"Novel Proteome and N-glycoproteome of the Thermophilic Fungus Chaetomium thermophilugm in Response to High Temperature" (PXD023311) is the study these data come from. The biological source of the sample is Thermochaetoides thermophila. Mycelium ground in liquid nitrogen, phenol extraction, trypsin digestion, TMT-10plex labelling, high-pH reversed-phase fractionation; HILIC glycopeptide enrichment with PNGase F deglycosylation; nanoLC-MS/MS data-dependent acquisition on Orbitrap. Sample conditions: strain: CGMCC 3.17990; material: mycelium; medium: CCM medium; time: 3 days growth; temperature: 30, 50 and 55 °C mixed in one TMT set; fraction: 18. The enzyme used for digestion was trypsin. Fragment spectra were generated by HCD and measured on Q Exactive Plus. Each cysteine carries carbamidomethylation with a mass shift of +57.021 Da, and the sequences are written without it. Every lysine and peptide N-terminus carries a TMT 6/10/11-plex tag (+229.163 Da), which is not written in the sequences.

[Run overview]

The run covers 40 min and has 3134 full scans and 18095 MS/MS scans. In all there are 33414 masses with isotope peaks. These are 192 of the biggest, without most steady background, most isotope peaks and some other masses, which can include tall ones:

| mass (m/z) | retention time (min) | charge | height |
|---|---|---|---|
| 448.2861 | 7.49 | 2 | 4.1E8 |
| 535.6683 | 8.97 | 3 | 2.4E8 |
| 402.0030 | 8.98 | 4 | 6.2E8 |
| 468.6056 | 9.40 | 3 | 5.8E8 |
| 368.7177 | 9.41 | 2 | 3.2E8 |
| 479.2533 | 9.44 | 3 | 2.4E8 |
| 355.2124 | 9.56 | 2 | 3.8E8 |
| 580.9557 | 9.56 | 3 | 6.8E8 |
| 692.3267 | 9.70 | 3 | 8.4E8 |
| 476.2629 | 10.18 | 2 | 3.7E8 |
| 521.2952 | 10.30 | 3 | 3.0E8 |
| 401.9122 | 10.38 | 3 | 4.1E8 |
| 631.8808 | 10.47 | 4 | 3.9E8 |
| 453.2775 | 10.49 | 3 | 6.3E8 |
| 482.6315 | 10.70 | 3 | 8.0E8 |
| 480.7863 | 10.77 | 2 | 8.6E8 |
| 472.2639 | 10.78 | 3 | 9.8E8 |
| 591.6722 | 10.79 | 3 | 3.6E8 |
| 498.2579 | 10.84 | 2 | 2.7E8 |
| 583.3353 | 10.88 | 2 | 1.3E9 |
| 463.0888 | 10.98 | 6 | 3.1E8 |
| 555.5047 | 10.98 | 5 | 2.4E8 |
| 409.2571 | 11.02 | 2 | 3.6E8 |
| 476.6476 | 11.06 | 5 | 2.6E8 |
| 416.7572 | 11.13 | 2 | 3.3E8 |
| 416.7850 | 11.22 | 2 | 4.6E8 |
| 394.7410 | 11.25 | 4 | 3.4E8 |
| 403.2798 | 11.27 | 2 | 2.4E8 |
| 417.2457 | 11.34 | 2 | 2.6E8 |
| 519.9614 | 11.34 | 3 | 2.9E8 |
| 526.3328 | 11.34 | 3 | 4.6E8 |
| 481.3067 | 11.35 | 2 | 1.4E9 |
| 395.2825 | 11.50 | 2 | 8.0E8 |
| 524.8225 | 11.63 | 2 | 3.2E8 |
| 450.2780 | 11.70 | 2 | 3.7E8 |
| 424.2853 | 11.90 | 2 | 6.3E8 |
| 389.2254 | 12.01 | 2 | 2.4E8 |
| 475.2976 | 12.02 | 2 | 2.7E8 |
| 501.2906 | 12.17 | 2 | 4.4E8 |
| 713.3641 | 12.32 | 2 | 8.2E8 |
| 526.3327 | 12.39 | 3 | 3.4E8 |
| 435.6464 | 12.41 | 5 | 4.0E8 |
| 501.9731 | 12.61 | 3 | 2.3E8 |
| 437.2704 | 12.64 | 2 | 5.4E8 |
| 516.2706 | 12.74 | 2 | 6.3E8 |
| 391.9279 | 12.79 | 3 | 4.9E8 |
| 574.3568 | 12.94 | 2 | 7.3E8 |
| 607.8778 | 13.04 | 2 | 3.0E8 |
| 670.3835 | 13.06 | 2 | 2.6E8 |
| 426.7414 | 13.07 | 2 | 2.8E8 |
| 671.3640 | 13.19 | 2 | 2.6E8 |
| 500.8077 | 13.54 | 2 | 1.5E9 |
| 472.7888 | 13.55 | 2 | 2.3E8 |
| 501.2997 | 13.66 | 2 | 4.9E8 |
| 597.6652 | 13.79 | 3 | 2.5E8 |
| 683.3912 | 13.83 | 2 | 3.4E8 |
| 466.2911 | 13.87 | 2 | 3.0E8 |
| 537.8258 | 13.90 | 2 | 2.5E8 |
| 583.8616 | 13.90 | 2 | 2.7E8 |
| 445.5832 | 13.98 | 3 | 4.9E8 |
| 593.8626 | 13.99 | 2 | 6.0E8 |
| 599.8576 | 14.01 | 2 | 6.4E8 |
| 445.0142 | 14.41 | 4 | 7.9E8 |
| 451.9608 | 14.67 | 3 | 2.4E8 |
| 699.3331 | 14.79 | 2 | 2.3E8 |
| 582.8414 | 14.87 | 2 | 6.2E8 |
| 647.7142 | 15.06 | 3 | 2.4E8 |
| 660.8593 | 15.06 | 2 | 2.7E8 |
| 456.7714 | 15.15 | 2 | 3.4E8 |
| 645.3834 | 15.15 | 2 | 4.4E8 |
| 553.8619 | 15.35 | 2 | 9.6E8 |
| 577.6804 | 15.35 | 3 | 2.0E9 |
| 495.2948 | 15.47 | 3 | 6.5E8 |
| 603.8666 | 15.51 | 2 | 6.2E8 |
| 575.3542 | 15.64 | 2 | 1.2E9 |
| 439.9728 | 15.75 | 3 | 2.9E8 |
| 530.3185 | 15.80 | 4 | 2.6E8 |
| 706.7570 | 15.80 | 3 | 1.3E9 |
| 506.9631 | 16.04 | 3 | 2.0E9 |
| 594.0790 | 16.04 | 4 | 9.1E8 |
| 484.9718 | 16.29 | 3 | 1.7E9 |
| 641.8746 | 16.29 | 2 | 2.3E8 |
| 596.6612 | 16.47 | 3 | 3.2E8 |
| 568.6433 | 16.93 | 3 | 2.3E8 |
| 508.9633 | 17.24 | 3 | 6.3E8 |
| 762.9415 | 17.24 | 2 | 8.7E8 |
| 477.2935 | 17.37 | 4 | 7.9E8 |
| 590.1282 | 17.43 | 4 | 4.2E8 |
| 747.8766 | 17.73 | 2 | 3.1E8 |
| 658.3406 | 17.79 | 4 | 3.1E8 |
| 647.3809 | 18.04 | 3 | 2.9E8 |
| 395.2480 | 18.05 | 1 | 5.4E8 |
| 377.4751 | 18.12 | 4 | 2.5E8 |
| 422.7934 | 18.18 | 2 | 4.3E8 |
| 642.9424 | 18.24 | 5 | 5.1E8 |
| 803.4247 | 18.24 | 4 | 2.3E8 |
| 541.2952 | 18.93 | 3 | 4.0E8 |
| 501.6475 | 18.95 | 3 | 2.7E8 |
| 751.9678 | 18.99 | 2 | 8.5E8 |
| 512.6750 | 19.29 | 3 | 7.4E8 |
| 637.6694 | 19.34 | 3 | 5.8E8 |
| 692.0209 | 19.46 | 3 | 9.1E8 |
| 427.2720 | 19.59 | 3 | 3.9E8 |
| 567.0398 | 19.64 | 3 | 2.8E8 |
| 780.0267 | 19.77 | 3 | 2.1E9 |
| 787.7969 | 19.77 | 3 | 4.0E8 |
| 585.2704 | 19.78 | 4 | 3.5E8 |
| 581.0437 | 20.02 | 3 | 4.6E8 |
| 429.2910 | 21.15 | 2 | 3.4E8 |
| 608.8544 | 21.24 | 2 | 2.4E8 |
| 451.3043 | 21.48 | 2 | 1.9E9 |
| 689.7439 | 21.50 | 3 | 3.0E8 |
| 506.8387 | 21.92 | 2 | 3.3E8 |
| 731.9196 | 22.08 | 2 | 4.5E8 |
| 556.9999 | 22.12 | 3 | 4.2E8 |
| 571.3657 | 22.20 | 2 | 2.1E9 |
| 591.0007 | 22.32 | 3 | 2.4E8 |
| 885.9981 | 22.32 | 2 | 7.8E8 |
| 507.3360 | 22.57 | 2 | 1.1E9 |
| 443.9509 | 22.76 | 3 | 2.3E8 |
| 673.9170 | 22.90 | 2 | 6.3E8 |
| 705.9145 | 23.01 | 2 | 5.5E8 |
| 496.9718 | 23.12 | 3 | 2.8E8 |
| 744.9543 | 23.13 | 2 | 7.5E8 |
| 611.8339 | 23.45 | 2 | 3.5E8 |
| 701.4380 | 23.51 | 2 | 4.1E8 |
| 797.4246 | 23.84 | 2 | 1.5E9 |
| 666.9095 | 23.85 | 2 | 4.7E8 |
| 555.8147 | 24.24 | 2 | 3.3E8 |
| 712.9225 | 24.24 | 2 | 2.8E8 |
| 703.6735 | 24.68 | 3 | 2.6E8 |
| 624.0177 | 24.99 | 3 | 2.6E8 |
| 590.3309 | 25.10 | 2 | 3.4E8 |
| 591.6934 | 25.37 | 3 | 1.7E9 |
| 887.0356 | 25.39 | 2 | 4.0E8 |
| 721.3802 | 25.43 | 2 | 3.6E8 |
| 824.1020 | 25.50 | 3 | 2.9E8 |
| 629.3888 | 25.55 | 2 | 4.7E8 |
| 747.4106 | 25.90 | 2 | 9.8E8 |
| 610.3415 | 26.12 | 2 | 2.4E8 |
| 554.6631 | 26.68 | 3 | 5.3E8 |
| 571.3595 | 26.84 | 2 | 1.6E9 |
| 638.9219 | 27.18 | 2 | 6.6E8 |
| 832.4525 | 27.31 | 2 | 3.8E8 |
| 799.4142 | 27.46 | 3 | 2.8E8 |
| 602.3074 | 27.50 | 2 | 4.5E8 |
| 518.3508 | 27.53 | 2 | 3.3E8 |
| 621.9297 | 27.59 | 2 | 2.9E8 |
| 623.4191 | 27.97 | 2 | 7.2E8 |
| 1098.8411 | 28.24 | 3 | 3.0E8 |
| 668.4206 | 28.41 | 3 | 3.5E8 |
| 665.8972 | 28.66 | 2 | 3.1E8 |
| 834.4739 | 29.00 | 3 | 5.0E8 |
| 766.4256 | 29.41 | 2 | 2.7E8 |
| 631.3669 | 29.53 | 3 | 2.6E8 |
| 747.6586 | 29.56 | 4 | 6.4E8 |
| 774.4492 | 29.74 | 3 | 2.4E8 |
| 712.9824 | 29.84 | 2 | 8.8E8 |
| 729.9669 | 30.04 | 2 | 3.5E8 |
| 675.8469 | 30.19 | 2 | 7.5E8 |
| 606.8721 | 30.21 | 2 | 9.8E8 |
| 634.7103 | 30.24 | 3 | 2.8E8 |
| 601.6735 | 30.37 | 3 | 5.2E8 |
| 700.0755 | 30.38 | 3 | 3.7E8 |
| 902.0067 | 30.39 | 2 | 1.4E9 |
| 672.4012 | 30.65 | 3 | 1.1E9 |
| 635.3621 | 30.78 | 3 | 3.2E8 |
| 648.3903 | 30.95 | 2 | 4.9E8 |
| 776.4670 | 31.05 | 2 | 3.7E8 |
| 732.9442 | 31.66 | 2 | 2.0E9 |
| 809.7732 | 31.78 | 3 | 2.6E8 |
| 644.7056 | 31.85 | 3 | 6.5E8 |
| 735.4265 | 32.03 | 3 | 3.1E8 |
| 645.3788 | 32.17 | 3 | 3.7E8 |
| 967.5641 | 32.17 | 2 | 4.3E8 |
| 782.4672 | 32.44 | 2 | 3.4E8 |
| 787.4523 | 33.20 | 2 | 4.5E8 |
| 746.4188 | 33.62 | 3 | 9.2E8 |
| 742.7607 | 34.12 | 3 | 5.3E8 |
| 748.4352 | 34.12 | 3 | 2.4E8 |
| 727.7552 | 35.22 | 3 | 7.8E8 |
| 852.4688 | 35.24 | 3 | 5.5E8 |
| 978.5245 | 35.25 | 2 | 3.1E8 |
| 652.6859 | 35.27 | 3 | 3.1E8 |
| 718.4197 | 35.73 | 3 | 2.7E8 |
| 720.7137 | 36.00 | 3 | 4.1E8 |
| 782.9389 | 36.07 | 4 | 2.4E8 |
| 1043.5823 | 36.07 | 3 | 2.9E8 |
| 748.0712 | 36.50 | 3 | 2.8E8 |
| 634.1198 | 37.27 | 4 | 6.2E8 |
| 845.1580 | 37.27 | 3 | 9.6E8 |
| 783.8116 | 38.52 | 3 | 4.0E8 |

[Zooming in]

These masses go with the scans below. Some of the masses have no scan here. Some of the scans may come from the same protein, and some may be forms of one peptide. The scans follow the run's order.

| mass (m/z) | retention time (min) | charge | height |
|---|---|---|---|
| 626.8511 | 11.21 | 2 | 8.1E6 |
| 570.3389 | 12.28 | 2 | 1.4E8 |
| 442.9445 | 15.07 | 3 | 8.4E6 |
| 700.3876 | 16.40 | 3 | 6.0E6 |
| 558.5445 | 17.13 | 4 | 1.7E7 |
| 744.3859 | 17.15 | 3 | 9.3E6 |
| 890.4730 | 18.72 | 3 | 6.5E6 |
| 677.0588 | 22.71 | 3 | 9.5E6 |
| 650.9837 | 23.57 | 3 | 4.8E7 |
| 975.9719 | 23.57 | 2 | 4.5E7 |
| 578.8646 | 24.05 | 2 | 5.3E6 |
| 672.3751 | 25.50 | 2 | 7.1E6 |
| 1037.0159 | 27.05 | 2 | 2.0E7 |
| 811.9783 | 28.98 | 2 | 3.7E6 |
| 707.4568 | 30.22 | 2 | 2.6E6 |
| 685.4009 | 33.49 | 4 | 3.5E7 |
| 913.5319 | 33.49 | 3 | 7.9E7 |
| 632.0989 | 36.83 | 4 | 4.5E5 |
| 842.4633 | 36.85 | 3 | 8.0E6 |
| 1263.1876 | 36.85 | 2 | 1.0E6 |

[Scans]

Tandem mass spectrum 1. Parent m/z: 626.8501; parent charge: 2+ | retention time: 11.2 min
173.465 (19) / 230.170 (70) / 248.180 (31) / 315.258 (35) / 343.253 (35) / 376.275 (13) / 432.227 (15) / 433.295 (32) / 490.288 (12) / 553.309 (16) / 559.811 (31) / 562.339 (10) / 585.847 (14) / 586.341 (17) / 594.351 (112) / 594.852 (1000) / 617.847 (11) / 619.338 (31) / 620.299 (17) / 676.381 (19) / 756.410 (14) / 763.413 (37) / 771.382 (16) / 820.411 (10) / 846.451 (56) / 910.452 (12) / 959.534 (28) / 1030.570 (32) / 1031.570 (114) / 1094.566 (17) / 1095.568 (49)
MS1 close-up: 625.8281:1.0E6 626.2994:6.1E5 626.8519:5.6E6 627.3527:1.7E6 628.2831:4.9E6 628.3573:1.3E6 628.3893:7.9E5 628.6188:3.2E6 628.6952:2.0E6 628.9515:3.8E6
Putative peptide: LM(ox)SNEGK
Chance of being right: 90%
Protein: Mitochondrial carrier protein (CTHT_0007260, G0RYM9, Chaetomium thermophilum)
Peak assignments:
- 594.852: prec-CH4SO++
- 230.170: intact tag
- 846.451: y6-CH4SO+
- 763.413: y5+
- 343.253: b1+
- 315.258: a1+
- 433.295: y2+
- 676.381: y4+
- 756.410: b5-CH4SO+
- 376.275: y1+
- 910.452: y6+
- 490.288: b2+
- 617.847: prec-H2O++
- 562.339: y3+
- 820.411: b5+

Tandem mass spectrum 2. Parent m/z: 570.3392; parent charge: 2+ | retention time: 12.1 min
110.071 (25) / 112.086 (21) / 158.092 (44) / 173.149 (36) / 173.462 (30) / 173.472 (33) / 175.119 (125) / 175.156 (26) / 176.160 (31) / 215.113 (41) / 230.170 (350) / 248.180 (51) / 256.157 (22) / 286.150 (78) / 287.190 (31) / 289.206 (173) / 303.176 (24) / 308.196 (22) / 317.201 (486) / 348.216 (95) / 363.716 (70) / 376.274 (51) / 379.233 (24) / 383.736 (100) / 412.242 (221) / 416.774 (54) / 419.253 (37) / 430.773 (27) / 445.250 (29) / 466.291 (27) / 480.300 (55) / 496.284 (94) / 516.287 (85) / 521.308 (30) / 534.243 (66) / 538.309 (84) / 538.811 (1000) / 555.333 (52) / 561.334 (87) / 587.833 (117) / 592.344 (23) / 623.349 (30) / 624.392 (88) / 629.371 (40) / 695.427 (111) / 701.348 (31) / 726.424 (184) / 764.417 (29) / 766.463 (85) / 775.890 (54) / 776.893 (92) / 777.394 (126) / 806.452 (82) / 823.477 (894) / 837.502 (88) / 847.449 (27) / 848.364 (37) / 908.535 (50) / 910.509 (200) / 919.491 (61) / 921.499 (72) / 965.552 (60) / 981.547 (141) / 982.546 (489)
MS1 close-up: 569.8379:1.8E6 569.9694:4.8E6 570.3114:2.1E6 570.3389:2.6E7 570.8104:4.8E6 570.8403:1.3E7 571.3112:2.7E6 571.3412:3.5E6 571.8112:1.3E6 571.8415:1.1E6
Putative peptide: SPPIAAAAGR
Chance of being right: 99%
Protein: Mitochondrial carrier protein (CTHT_0007260, G0RYM9, Chaetomium thermophilum)
Peak assignments:
- 823.477: y9+
- 317.201: b1+
- 230.170: intact tag
- 412.242: y9++
- 726.424: y8+
- 289.206: a1+
- 175.119: y1+
- 695.427: b5+
- 624.392: b4+
- 837.502: b7+
- 561.334: prec-H2O++
- 766.463: b6+
- 516.287: y6+
- 806.452: y9-NH3+
- 286.150: y3-NH3+
- 363.716: y8++
- 965.552: b9+
- 908.535: b8+
- 158.092: y1-NH3+
- 215.113: y2-NH3+
- 629.371: y7+
- 521.308: internal-PPIAAA
- 445.250: y5+
- 303.176: y3+
- 379.233: internal-PPIA
- 308.196: internal-PPI
- 112.086: R-NH3 immonium

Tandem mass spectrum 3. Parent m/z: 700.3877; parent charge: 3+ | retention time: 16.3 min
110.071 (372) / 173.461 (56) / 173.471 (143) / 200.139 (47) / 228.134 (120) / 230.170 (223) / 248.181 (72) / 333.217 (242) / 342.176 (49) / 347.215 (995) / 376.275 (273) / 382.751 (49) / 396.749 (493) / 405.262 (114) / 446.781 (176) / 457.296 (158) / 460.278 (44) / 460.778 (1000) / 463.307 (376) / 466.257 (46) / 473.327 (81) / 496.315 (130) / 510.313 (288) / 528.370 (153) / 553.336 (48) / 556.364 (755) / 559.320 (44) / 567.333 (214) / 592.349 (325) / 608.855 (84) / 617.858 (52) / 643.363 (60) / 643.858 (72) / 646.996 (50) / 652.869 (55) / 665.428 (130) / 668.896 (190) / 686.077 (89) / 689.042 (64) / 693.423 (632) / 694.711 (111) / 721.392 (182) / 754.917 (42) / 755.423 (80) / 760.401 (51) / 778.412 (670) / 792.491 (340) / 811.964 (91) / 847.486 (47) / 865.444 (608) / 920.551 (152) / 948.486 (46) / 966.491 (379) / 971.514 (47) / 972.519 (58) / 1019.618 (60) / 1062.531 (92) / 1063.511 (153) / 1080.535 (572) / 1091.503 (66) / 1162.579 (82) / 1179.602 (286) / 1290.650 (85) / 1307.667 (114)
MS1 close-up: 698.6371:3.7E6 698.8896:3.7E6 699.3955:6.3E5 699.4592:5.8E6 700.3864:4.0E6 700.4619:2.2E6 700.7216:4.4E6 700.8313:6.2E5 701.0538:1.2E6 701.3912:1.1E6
Putative peptide: INVHVQVNTSGEESK
Chance of being right: 99%
Protein: Pyridoxal phosphate homeostasis protein (CTHT_0007390, G0RYP2, Chaetomium thermophilum)
Peak assignments:
- 460.778: b6++
- 347.215: b4++
- 556.364: b3+
- 778.412: y5+
- 693.423: b4+
- 865.444: y6+
- 1080.535: y8+
- 396.749: b5++
- 966.491: y7+
- 463.307: y2+
- 110.071: H immonium
- 792.491: b5+
- 592.349: y3+
- 510.313: b7++
- 1179.602: y9+
- 376.275: y1+
- 230.170: intact tag
- 567.333: b8++
- 721.392: y4+
- 457.296: b2+
- 528.370: a3+
- 1063.511: y8-NH3+
- 920.551: b6+
- 665.428: a4+
- 228.134: internal-VQ
- 1307.667: y10+
- 694.711: prec-NH3+++
- 1062.531: y8-H2O+
- 608.855: b9-H2O++
- 1162.579: y9-NH3+
- 1019.618: b7+
- 617.858: b9++
- 760.401: y5-H2O+
- 342.176: internal-QVN
- 200.139: internal-VQ-CO
- 948.486: y7-H2O+

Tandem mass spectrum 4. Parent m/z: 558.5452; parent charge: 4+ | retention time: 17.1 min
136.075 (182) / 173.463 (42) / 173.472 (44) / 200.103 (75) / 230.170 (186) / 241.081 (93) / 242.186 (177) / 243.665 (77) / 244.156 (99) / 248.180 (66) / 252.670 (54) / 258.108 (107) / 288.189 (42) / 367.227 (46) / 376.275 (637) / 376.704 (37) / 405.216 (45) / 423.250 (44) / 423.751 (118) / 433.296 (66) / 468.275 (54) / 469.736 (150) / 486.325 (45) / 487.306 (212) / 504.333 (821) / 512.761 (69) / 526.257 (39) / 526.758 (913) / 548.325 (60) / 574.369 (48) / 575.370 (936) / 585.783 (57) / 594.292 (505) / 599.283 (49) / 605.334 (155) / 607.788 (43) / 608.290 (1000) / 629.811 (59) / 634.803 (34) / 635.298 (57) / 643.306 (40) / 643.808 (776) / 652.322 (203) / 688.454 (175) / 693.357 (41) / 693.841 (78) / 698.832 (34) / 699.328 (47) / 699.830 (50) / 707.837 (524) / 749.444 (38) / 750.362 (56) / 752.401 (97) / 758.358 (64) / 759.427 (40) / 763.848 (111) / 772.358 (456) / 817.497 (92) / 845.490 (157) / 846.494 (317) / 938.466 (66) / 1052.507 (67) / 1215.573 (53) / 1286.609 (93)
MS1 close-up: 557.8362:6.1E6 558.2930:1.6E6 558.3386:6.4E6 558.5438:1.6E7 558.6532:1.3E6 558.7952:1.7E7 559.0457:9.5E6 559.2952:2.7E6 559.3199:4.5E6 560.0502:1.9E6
Putative peptide: HTHFGENYAQELAQK
Chance of being right: 99%
Protein: Pyridoxal phosphate homeostasis protein (CTHT_0007390, G0RYP2, Chaetomium thermophilum)
Peak assignments:
- 608.290: b8++
- 575.370: y3+
- 526.758: b7++
- 504.333: y2+
- 643.808: b9++
- 376.275: y1+
- 707.837: b10++
- 772.358: b11++
- 487.306: y2-NH3+
- 230.170: intact tag
- 136.075: Y immonium
- 688.454: y4+
- 605.334: b3+
- 469.736: b6++
- 763.848: b11-NH3++
- 258.108: internal-QE
- 244.156: y2-NH3++
- 752.401: b4+
- 1286.609: b9+
- 817.497: y5+
- 200.103: internal-AQ
- 1052.507: b7+
- 938.466: b6+
- 635.298: b9-NH3++
- 252.670: y2++
- 468.275: b2+
- 1215.573: b8+
- 699.830: b10-NH3++ isotope
- 599.283: b8-H2O++
- 699.328: b10-NH3++
- 367.227: b1+
- 405.216: b5++
- 486.325: y2-H2O+
- 288.189: y3++
- 376.704: b4++
- 634.803: b9-H2O++
- 698.832: b10-H2O++

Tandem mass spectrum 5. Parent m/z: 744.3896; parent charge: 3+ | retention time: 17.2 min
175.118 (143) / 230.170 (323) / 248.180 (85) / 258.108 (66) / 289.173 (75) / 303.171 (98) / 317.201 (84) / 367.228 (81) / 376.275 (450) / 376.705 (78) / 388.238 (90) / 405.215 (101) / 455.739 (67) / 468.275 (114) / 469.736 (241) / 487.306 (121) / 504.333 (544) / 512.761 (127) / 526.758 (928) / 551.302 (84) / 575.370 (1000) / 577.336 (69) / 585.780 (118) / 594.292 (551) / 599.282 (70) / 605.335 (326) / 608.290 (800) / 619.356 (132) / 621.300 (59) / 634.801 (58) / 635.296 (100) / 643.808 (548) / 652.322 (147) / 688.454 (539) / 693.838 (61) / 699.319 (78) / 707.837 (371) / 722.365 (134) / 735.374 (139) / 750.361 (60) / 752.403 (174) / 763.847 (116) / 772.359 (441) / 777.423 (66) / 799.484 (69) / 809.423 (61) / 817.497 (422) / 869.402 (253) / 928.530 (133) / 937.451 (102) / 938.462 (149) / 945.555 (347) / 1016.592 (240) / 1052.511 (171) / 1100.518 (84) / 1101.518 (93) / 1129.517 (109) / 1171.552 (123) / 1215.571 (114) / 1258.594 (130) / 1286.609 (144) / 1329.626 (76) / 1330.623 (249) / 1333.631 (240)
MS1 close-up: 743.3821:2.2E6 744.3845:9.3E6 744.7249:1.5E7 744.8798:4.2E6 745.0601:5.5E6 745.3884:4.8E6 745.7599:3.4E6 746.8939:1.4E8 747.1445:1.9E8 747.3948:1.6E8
The same neutral mass as scan 4, at another charge and at about the same time. Shared peaks include scan 4's b9++, b10++, b11++, y1+, y2+, y3+, y4+ and y5+.
Putative peptide: HTHFGENYAQELAQK
Chance of being right: 99%
Protein: Pyridoxal phosphate homeostasis protein (CTHT_0007390, G0RYP2, Chaetomium thermophilum)
Peak assignments:
- 575.370: y3+
- 526.758: b7++
- 608.290: b8++
- 643.808: b9++
- 504.333: y2+
- 688.454: y4+
- 376.275: y1+
- 772.359: b11++
- 817.497: y5+
- 707.837: b10++
- 945.555: y6+
- 605.335: b3+
- 230.170: intact tag
- 469.736: b6++
- 1016.592: y7+
- 752.403: b4+
- 1052.511: b7+
- 938.462: b6+
- 1286.609: b9+
- 928.530: y6-NH3+
- 487.306: y2-NH3+
- 763.847: b11-NH3++
- 468.275: b2+
- 1215.571: b8+
- 405.215: b5++
- 635.296: b9-NH3++
- 303.171: b3++
- 367.228: b1+
- 376.705: b4++
- 699.319: b10-NH3++
- 599.282: b8-H2O++
- 799.484: y5-H2O+
- 577.336: a3+
- 258.108: internal-QE
- 809.423: b5+
- 634.801: b9-H2O++
Another precursor seems to contribute: SAYCGTPYLAR/2 at m/z 744.38, with y1+ 175.118, b2+ 388.238, b3+ 551.302, y5+ 619.356, y7+ 777.423, b6+ 869.402, y8+ 937.451, y9+ 1100.518, b8+ 1129.517, y10+ 1171.552

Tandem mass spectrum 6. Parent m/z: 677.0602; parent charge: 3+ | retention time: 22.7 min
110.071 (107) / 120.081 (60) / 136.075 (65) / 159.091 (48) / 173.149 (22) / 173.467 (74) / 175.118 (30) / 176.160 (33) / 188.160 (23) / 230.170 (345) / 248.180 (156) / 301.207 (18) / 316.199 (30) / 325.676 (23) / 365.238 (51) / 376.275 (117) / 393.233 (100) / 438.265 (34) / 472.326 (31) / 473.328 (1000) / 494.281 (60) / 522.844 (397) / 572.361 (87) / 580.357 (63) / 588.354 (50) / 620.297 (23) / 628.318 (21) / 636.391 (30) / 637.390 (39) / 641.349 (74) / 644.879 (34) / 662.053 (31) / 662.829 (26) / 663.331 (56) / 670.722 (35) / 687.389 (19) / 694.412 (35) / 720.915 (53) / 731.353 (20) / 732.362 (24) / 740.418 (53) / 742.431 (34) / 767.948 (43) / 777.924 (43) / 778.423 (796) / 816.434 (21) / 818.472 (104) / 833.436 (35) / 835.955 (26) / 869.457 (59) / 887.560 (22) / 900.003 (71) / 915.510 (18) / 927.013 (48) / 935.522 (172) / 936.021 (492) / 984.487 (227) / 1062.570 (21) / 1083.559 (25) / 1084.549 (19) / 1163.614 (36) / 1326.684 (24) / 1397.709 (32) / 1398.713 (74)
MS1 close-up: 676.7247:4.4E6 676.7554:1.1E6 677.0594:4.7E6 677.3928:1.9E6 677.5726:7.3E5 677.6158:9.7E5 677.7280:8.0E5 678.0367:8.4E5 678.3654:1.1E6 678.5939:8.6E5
Putative peptide: YTFVEDVKDPK selected as M+1
Chance of being right: 99%
Protein: T-complex protein 1 subunit zeta (CTHT_0019120, G0S2Z9, Chaetomium thermophilum)
Peak assignments:
- 473.328: y2+
- 778.423: b9++
- 522.844: y5++
- 230.170: intact tag
- 984.487: b6+
- 376.275: y1+
- 818.472: y10++
- 393.233: b1+
- 572.361: internal-DVK
- 641.349: b3+
- 136.075: Y immonium
- 580.357: y6++
- 494.281: b2+
- 120.081: F immonium
- 869.457: b5+
- 720.915: b8++
- 740.418: b4+
- 365.238: a1+
- 588.354: y3+
- 767.948: y9++
- 694.412: y8++
- 670.722: prec-H2O+++
- 644.879: y7++
- 1083.559: b7+
- 687.389: internal-DVKD

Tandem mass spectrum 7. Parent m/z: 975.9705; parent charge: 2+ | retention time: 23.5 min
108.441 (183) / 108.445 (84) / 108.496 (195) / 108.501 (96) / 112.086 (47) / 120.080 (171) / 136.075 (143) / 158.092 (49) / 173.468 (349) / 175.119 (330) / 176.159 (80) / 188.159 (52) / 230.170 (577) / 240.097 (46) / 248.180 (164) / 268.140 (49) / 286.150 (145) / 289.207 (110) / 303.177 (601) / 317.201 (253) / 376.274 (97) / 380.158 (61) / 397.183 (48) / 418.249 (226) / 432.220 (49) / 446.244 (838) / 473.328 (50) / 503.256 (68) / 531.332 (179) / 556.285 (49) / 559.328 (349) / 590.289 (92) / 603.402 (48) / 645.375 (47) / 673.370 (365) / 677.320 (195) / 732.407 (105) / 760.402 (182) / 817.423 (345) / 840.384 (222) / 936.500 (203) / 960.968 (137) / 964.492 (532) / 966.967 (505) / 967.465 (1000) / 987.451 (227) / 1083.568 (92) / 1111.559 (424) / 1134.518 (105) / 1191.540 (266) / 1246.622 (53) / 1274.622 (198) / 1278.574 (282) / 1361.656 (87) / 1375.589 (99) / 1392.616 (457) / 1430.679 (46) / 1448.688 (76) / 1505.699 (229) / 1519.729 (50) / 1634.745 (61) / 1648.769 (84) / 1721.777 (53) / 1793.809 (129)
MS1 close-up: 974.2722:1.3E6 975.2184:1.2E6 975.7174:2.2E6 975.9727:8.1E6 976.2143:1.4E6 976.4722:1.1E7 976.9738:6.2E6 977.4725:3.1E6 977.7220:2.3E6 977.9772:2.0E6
Putative peptide: SEINSGFFYSSAEQR
Chance of being right: 99%
Protein: T-complex protein 1 subunit zeta (CTHT_0019120, G0S2Z9, Chaetomium thermophilum)
Peak assignments:
- 967.465: prec-NH3++
- 446.244: b2+
- 303.177: y2+
- 230.170: intact tag
- 964.492: b7+
- 966.967: prec-H2O++
- 1392.616: y12+
- 1111.559: b8+
- 673.370: b4+
- 559.328: b3+
- 817.423: b6+
- 175.119: y1+
- 1278.574: y11+
- 1191.540: y10+
- 317.201: b1+
- 1505.699: y13+
- 987.451: y8+
- 418.249: a2+
- 840.384: y7+
- 936.500: a7+
- 1274.622: b9+
- 677.320: y6+
- 760.402: b5+
- 531.332: a3+
- 120.080: F immonium
- 286.150: y2-NH3+
- 136.075: Y immonium
- 289.207: a1+
- 732.407: a5+
- 1134.518: y9+
- 1375.589: y12-NH3+
- 590.289: y5+
- 1083.568: a8+
- 1361.656: b10+
- 1648.769: b13+
- 1448.688: b11+
- 503.256: y4+
- 1634.745: y14+
- 1246.622: a9+
- 1519.729: b12+
- 432.220: y3+
- 158.092: y1-NH3+
- 645.375: a4+
- 112.086: R-NH3 immonium
- 1430.679: b11-H2O+

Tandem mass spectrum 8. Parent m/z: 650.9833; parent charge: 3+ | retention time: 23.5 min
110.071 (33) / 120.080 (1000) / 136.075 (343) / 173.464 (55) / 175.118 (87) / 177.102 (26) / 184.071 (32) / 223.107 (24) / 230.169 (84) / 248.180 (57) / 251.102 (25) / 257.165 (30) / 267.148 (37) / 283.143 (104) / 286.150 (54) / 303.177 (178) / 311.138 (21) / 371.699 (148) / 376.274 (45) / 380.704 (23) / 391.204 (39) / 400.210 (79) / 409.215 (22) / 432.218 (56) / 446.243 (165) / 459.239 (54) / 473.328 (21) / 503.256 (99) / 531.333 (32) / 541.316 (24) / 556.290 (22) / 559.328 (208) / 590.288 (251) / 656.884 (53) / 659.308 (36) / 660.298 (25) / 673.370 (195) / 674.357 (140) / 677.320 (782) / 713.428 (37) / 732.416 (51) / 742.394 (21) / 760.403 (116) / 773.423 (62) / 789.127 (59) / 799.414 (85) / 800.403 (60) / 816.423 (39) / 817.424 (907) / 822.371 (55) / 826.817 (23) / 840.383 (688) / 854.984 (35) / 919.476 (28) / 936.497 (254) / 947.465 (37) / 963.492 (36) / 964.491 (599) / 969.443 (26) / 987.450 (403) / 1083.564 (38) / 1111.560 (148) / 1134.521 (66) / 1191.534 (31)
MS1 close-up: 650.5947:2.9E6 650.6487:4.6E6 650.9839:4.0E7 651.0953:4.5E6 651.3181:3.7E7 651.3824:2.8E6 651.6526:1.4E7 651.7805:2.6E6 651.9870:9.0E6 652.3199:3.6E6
The same neutral mass as scan 7, in a different charge state and at about the same time. The peaks in common include that scan's y3+, y4+, y5+, y6+, y7+, y8+, y9+ and y10+.
Putative peptide: SEINSGFFYSSAEQR
Chance of being right: 99%
Protein: T-complex protein 1 subunit zeta (CTHT_0019120, G0S2Z9, Chaetomium thermophilum)
Peak assignments:
- 120.080: F immonium
- 817.424: b6+
- 677.320: y6+
- 840.383: y7+
- 964.491: b7+
- 987.450: y8+
- 136.075: Y immonium
- 936.497: a7+
- 590.288: y5+
- 559.328: b3+
- 673.370: b4+
- 303.177: y2+
- 446.243: b2+
- 1111.560: b8+
- 760.403: b5+
- 283.143: internal-FY-CO
- 503.256: y4+
- 175.118: y1+
- 799.414: b6-H2O+
- 230.169: intact tag
- 1134.521: y9+
- 800.403: b6-NH3+
- 432.218: y3+
- 822.371: y7-H2O+
- 286.150: y2-NH3+
- 1083.564: a8+
- 947.465: b7-NH3+
- 659.308: y6-H2O+
- 531.333: a3+
- 1191.534: y10+
- 969.443: y8-H2O+
- 251.102: internal-YS
- 660.298: y6-NH3+
- 223.107: internal-YS-CO
- 541.316: b3-H2O+
- 742.394: b5-H2O+
- 311.138: internal-FY

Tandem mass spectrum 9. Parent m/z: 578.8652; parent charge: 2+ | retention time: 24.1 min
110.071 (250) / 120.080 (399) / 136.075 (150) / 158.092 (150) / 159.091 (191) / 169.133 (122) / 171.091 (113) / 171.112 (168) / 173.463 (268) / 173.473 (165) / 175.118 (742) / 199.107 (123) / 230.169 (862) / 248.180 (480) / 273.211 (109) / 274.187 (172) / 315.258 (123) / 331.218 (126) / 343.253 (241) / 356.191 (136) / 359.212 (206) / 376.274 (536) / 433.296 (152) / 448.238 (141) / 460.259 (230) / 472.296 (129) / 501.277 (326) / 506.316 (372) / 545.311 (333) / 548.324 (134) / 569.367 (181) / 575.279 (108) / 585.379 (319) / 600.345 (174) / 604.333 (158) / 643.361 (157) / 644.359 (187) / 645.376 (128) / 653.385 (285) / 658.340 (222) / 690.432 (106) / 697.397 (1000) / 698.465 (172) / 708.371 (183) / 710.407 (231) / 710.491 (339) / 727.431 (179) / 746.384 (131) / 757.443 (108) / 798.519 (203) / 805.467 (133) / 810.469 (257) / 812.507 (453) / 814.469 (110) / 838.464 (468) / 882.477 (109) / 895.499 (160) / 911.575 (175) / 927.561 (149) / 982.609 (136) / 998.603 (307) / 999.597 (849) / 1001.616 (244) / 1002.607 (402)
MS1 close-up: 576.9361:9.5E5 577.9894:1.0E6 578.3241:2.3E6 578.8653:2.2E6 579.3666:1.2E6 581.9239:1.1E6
Putative peptide: ELLLNVAR
Chance of being right: 99%
Protein: T-complex protein 1 subunit zeta (CTHT_0019120, G0S2Z9, Chaetomium thermophilum)
Peak assignments:
- 230.169: intact tag
- 175.118: y1+
- 812.507: b5+
- 585.379: b3+
- 359.212: b1+
- 798.519: y7+
- 911.575: b6+
- 698.465: b4+
- 158.092: y1-NH3+
- 982.609: b7+
- 472.296: b2+
- 331.218: a1+

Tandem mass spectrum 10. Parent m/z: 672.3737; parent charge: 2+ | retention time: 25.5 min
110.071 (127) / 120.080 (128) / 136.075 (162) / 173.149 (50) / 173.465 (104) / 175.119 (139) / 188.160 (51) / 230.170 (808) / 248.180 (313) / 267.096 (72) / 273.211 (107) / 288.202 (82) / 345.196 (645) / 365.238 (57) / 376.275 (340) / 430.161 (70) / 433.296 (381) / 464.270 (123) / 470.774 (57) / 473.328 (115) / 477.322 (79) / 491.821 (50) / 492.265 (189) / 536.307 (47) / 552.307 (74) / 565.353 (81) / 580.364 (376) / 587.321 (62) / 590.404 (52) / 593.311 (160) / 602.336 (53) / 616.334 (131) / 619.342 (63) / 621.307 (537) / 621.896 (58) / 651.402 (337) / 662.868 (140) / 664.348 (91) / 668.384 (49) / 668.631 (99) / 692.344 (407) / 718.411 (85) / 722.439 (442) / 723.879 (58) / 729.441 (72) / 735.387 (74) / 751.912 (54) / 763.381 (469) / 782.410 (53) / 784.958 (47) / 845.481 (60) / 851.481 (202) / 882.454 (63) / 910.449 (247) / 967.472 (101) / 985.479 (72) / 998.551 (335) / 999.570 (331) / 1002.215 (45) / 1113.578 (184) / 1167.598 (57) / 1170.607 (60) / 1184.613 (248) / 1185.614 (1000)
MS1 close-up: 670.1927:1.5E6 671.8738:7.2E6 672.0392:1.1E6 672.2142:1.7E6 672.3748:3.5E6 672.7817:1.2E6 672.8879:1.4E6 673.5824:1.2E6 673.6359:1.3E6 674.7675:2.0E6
Putative peptide: DFEAAFGK selected as M+1
Chance of being right: 99%
Protein: Mitochondrial carrier protein (CTHT_0007260, G0RYM9, Chaetomium thermophilum)
Peak assignments:
- 230.170: intact tag
- 345.196: b1+
- 621.307: b3+
- 763.381: b5+
- 722.439: y5+
- 692.344: b4+
- 433.296: y2+
- 580.364: y3+
- 376.275: y1+
- 651.402: y4+
- 998.551: y7+
- 910.449: b6+
- 851.481: y6+
- 492.265: b2+
- 593.311: a3+
- 662.868: prec-H2O++
- 120.080: F immonium
- 464.270: a2+
- 967.472: b7+
- 664.348: a4+
- 735.387: a5+
- 882.454: a6+

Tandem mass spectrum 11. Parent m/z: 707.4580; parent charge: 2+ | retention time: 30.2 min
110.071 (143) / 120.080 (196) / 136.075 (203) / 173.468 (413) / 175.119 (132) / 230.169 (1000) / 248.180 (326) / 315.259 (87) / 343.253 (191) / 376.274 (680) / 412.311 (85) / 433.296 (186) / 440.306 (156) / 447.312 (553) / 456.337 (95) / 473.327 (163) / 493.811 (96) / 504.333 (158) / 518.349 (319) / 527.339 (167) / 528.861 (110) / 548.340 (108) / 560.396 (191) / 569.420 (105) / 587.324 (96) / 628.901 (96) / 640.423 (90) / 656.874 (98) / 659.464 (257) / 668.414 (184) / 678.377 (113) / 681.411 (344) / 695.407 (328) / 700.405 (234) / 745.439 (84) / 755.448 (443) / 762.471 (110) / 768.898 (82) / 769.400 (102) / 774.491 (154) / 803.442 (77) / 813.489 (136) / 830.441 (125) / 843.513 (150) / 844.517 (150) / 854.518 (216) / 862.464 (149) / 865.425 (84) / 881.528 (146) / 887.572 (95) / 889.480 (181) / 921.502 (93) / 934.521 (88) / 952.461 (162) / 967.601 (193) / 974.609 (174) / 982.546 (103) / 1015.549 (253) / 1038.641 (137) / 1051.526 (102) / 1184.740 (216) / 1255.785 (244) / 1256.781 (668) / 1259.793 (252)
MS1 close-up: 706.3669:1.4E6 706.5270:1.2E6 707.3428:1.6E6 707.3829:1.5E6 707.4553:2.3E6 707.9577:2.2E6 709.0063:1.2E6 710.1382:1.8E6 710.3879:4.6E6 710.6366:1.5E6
Putative peptide: PLSLDVLAK
Chance of being right: 99%
Protein: T-complex protein 1 subunit zeta (CTHT_0019120, G0S2Z9, Chaetomium thermophilum)
Peak assignments:
- 230.169: intact tag
- 376.274: y1+
- 447.312: y2+
- 755.448: b5+
- 659.464: y4+
- 854.518: b6+
- 967.601: b7+
- 560.396: y3+
- 974.609: y7+
- 527.339: b3+
- 440.306: b2+
- 774.491: y5+
- 1038.641: b8+
- 887.572: y6+
- 640.423: b4+
- 412.311: a2+

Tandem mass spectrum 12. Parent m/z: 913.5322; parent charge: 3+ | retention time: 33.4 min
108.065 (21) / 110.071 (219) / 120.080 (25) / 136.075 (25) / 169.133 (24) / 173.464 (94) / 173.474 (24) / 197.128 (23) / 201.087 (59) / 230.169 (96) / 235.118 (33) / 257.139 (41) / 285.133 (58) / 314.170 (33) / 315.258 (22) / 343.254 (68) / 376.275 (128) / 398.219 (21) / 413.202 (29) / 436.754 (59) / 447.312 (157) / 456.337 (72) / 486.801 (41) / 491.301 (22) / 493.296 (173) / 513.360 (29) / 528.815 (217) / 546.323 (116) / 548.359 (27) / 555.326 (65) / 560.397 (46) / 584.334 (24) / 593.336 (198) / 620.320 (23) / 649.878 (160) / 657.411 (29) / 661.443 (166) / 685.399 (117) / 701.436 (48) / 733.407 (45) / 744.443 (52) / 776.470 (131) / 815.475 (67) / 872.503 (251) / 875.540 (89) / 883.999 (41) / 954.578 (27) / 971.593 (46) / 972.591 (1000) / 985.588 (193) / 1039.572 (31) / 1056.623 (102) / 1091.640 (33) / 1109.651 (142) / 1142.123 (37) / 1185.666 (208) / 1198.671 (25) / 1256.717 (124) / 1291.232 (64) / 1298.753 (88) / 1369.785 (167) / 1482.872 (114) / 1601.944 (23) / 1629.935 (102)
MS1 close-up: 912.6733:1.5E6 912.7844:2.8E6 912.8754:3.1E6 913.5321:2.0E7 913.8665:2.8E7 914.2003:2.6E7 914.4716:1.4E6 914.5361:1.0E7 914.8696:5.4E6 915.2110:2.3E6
Putative peptide: LLGSGSAGIAELAIFHPVDTIAK
Chance of being right: 99%
Protein: Mitochondrial carrier protein (CTHT_0007260, G0RYM9, Chaetomium thermophilum)
Peak assignments:
- 972.591: y7+
- 872.503: b8+
- 110.071: H immonium
- 1185.666: b11+
- 985.588: b9+
- 1369.785: b13+
- 661.443: y4+
- 447.312: y2+
- 1109.651: y8+
- 776.470: y5+
- 376.275: y1+
- 1256.717: y9+
- 685.399: y10++
- 546.323: y8-H2O++
- 1482.872: b14+
- 1056.623: b10+
- 1629.935: b15+
- 230.169: intact tag
- 875.540: y6+
- 1298.753: b12+
- 456.337: b2+
- 343.254: b1+
- 815.475: b7+
- 555.326: y8++
- 201.087: internal-AE
- 285.133: internal-FH
- 744.443: b6+
- 560.397: y3+
- 486.801: y7++
- 257.139: internal-FH-CO
- 883.999: b16++
- 1142.123: y21++
- 314.170: internal-IAE
- 1091.640: y8-H2O+
- 235.118: internal-HP
- 1039.572: b19++
- 657.411: b5+
- 513.360: b3+
- 413.202: internal-PVDT
- 954.578: y7-H2O+
- 1198.671: y22++
- 120.080: F immonium
- 169.133: internal-PV-CO
- 1601.944: a15+
- 197.128: internal-PV
- 315.258: a1+
- 398.219: internal-IFH

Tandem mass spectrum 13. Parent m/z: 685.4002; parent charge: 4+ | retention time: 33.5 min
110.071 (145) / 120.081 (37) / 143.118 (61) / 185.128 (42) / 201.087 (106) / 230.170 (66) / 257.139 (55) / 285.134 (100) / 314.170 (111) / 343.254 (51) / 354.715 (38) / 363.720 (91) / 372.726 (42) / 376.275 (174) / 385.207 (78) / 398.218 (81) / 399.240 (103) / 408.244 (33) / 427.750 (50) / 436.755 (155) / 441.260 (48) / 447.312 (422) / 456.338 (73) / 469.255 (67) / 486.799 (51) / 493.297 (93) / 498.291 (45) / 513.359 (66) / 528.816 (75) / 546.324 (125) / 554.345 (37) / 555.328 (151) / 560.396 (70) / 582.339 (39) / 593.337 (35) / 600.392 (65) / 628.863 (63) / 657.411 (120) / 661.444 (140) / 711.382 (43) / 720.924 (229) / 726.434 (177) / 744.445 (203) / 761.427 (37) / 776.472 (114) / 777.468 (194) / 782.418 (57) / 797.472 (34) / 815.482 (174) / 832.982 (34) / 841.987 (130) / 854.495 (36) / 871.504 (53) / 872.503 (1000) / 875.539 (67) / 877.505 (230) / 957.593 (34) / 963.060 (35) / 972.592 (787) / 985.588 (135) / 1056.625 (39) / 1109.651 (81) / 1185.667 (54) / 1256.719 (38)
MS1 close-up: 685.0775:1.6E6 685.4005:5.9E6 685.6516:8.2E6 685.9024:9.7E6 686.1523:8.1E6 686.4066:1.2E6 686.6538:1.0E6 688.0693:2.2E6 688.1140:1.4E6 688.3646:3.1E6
The same neutral mass as scan 12, at another charge and at about the same time. The peaks in common include scan 12's y4+, y5+, y6+, y7+, y7++, y8+, y8++ and y9+.
Putative peptide: LLGSGSAGIAELAIFHPVDTIAK
Chance of being right: 99%
Protein: Mitochondrial carrier protein (CTHT_0007260, G0RYM9, Chaetomium thermophilum)
Peak assignments:
- 872.503: b8+
- 972.592: y7+
- 447.312: y2+
- 877.505: y14++
- 720.924: y11++
- 744.445: b6+
- 777.468: y12++
- 726.434: b6-H2O+
- 815.482: b7+
- 376.275: y1+
- 555.328: y8++
- 110.071: H immonium
- 661.444: y4+
- 985.588: b9+
- 841.987: y13++
- 546.324: y8-H2O++
- 657.411: b5+
- 776.472: y5+
- 314.170: internal-IAE
- 201.087: internal-AE
- 285.134: internal-FH
- 398.218: internal-IFH
- 1109.651: y8+
- 385.207: internal-AELA
- 456.338: b2+
- 560.396: y3+
- 469.255: internal-AIFH
- 875.539: y6+
- 513.359: b3+
- 230.170: intact tag
- 600.392: b4+
- 628.863: y9++
- 257.139: internal-FH-CO
- 1185.667: b11+
- 486.799: y7++
- 343.254: b1+
- 185.128: internal-IA
- 1056.625: b10+
- 1256.719: y9+
- 120.081: F immonium
- 854.495: b8-H2O+
- 797.472: b7-H2O+
- 957.593: a9+
- 832.982: y13-H2O++

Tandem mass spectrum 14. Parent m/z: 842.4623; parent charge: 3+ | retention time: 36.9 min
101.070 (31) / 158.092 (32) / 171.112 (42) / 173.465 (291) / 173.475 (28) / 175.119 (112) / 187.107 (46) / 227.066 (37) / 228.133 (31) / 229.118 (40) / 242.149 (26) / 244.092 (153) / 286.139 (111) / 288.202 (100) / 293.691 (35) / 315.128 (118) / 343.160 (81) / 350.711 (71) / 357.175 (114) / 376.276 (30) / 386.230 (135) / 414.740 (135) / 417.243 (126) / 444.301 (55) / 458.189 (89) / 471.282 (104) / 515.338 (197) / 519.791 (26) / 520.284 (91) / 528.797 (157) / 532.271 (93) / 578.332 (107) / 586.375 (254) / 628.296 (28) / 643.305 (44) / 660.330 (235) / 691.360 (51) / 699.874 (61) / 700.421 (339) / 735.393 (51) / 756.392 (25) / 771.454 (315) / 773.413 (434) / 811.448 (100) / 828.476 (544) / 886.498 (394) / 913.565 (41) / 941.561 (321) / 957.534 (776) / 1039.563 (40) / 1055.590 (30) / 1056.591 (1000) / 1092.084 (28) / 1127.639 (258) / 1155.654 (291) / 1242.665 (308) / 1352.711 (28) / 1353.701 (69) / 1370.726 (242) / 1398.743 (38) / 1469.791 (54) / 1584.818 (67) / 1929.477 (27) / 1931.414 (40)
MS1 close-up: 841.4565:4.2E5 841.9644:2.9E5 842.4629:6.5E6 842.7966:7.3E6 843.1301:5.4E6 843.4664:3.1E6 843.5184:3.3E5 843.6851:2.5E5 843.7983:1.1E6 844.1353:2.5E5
Putative peptide: TLAANAGLDVQDAVALLQDELR
Chance of being right: 90%
Alternative assignments: TLAANAGLDVQDVAALLQDELR (5%)
Protein: T-complex protein 1 subunit zeta (CTHT_0019120, G0S2Z9, Chaetomium thermophilum)
Peak assignments, taking the likeliest candidate:
- 1056.591: b9+
- 957.534: y8+
- 828.476: b7+
- 773.413: y6+
- 886.498: y7+
- 700.421: b5+
- 941.561: b8+
- 771.454: b6+
- 1242.665: y11+
- 1155.654: b10+
- 1127.639: y10+
- 586.375: b4+
- 1370.726: y12+
- 660.330: y5+
- 515.338: b3+
- 244.092: internal-QD
- 417.243: y3+
- 315.128: internal-QDA
- 357.175: internal-LQD
- 175.119: y1+
- 286.139: internal-GLD
- 288.202: y2+
- 811.448: b7-NH3+
- 532.271: y4+
- 458.189: internal-DVQD
- 343.160: internal-DVQ
- 1353.701: y12-NH3+
- 1584.818: y14+
- 444.301: b2+
- 735.393: y13++
- 643.305: y5-NH3+
- 171.112: internal-GL
- 913.565: a8+
- 1039.563: b9-NH3+
- 229.118: internal-LD
- 1398.743: b12+
- 158.092: y1-NH3+
- 101.070: Q immonium
- 228.133: internal-VQ
- 1352.711: y12-H2O+
- 242.149: internal-LQ
- 756.392: y6-NH3+

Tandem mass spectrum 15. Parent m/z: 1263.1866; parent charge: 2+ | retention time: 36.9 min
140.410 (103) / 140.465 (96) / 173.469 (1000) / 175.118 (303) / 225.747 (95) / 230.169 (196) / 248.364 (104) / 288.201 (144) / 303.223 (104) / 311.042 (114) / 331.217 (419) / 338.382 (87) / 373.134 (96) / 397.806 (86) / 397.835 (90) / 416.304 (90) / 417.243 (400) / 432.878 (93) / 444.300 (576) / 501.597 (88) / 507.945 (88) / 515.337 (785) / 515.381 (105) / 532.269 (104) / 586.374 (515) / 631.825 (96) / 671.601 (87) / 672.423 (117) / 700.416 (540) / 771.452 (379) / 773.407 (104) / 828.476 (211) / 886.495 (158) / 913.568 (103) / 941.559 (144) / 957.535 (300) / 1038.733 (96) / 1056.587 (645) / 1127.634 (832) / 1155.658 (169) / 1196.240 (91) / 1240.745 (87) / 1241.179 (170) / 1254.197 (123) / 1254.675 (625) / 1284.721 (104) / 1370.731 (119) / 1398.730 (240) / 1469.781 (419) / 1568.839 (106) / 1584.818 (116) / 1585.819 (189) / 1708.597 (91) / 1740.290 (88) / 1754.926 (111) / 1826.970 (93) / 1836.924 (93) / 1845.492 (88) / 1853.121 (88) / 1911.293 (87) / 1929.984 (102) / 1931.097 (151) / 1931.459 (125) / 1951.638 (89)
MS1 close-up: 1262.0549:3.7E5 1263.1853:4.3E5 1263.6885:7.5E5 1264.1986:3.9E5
Same neutral mass as scan 14, in a different charge state and at about the same time. The peaks in common include scan 14's y3+, y4+, y6+, y7+, y8+, y10+, y12+ and y14+.
Putative peptide: TLAANAGLDVQDAVALLQDELR
Chance of being right: 99%
Protein: T-complex protein 1 subunit zeta (CTHT_0019120, G0S2Z9, Chaetomium thermophilum)
Peak assignments:
- 1127.634: y10+
- 515.337: b3+
- 1056.587: b9+
- 1254.675: prec-NH3++
- 444.300: b2+
- 700.416: b5+
- 586.374: b4+
- 331.217: b1+
- 1469.781: b13+
- 417.243: y3+
- 771.452: b6+
- 175.118: y1+
- 957.535: y8+
- 1398.730: b12+
- 828.476: b7+
- 230.169: intact tag
- 1585.819: y14+ isotope
- 1155.658: b10+
- 886.495: y7+
- 941.559: b8+
- 288.201: y2+
- 1254.197: prec-H2O++
- 1370.731: y12+
- 672.423: a5+
- 1584.818: y14+
- 1754.926: y16+
- 1568.839: b14+
- 303.223: a1+
- 532.269: y4+
- 773.407: y6+
- 913.568: a8+
- 373.134: internal-QDE
- 416.304: a2+

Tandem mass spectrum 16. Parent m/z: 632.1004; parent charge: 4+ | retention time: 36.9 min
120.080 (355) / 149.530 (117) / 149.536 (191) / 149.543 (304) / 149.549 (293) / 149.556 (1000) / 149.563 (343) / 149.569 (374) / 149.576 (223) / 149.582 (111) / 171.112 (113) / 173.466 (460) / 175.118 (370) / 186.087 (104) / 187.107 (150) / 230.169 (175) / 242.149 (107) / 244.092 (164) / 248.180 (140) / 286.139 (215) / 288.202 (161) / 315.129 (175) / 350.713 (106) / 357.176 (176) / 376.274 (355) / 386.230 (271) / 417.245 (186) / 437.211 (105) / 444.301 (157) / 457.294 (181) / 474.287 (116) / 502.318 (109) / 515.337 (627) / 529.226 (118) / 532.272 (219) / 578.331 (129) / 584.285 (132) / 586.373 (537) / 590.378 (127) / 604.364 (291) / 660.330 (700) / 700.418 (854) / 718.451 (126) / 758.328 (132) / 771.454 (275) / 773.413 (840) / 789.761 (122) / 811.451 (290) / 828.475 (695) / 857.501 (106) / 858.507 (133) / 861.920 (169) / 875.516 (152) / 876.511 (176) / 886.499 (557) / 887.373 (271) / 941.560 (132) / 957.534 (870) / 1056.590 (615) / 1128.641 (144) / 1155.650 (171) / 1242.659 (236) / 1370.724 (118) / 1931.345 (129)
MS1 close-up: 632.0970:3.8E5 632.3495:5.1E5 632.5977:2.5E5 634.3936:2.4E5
Same neutral mass as scan 14, at another charge and at about the same time. The peaks in common include scan 14's y3+, y4+, y5+, y6+, y7+, y8+, y11+ and y12+.
Putative peptide: TLAANAGLDVQDAVALLQDELR
Chance of being right: 99%
Protein: T-complex protein 1 subunit zeta (CTHT_0019120, G0S2Z9, Chaetomium thermophilum)
Peak assignments:
- 957.534: y8+
- 700.418: b5+
- 773.413: y6+
- 660.330: y5+
- 828.475: b7+
- 515.337: b3+
- 1056.590: b9+
- 886.499: y7+
- 586.373: b4+
- 175.118: y1+
- 811.451: b7-NH3+
- 771.454: b6+
- 1242.659: y11+
- 532.272: y4+
- 286.139: internal-GLD
- 417.245: y3+
- 357.176: internal-LQD
- 315.129: internal-QDA
- 230.169: intact tag
- 1155.650: b10+
- 244.092: internal-QD
- 288.202: y2+
- 444.301: b2+
- 941.560: b8+
- 1370.724: y12+
- 171.112: internal-GL
- 242.149: internal-LQ
- 186.087: internal-AN

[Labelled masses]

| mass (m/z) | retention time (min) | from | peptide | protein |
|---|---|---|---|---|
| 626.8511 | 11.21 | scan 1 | LM(ox)SNEGK | Mitochondrial carrier protein (G0RYM9) |
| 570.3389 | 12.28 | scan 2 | SPPIAAAAGR | Mitochondrial carrier protein (G0RYM9) |
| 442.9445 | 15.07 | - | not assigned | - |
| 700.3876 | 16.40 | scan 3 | INVHVQVNTSGEESK | Pyridoxal phosphate homeostasis protein (G0RYP2) |
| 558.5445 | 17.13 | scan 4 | HTHFGENYAQELAQK | Pyridoxal phosphate homeostasis protein (G0RYP2) |
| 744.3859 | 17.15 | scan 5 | HTHFGENYAQELAQK | Pyridoxal phosphate homeostasis protein (G0RYP2) |
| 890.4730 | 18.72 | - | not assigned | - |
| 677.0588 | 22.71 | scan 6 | YTFVEDVKDPK selected as M+1 | T-complex protein 1 subunit zeta (G0S2Z9) |
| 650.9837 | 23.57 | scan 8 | SEINSGFFYSSAEQR | T-complex protein 1 subunit zeta (G0S2Z9) |
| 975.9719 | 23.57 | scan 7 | SEINSGFFYSSAEQR | T-complex protein 1 subunit zeta (G0S2Z9) |
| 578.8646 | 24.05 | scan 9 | ELLLNVAR | T-complex protein 1 subunit zeta (G0S2Z9) |
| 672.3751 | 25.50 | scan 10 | DFEAAFGK selected as M+1 | Mitochondrial carrier protein (G0RYM9) |
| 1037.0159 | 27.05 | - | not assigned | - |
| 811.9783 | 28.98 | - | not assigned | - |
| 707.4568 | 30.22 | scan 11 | PLSLDVLAK | T-complex protein 1 subunit zeta (G0S2Z9) |
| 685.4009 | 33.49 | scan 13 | LLGSGSAGIAELAIFHPVDTIAK | Mitochondrial carrier protein (G0RYM9) |
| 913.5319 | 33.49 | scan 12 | LLGSGSAGIAELAIFHPVDTIAK | Mitochondrial carrier protein (G0RYM9) |
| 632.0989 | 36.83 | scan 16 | TLAANAGLDVQDAVALLQDELR | T-complex protein 1 subunit zeta (G0S2Z9) |
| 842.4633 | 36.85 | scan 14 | TLAANAGLDVQDAVALLQDELR | T-complex protein 1 subunit zeta (G0S2Z9) |
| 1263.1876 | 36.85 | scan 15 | TLAANAGLDVQDAVALLQDELR | T-complex protein 1 subunit zeta (G0S2Z9) |

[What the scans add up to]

- Scans 1, 2, 10, 12 and 13: 4 peptides of Mitochondrial carrier protein (CTHT_0007260, G0RYM9, Chaetomium thermophilum). These scans cover residues 2-11, 20-42, 44-50 and 113-120 of its 305 residues.
- Scans 3, 4 and 5: 2 peptides of Pyridoxal phosphate homeostasis protein (CTHT_0007390, G0RYP2, Chaetomium thermophilum). These scans cover residues 62-76 and 138-152 of its 263 residues.
- Scans 6, 7, 8, 9, 11, 14, 15 and 16: 5 peptides of T-complex protein 1 subunit zeta (CTHT_0019120, G0S2Z9, Chaetomium thermophilum). These scans cover residues 146-153, 242-256, 300-308, 361-371 and 453-474 of its 546 residues.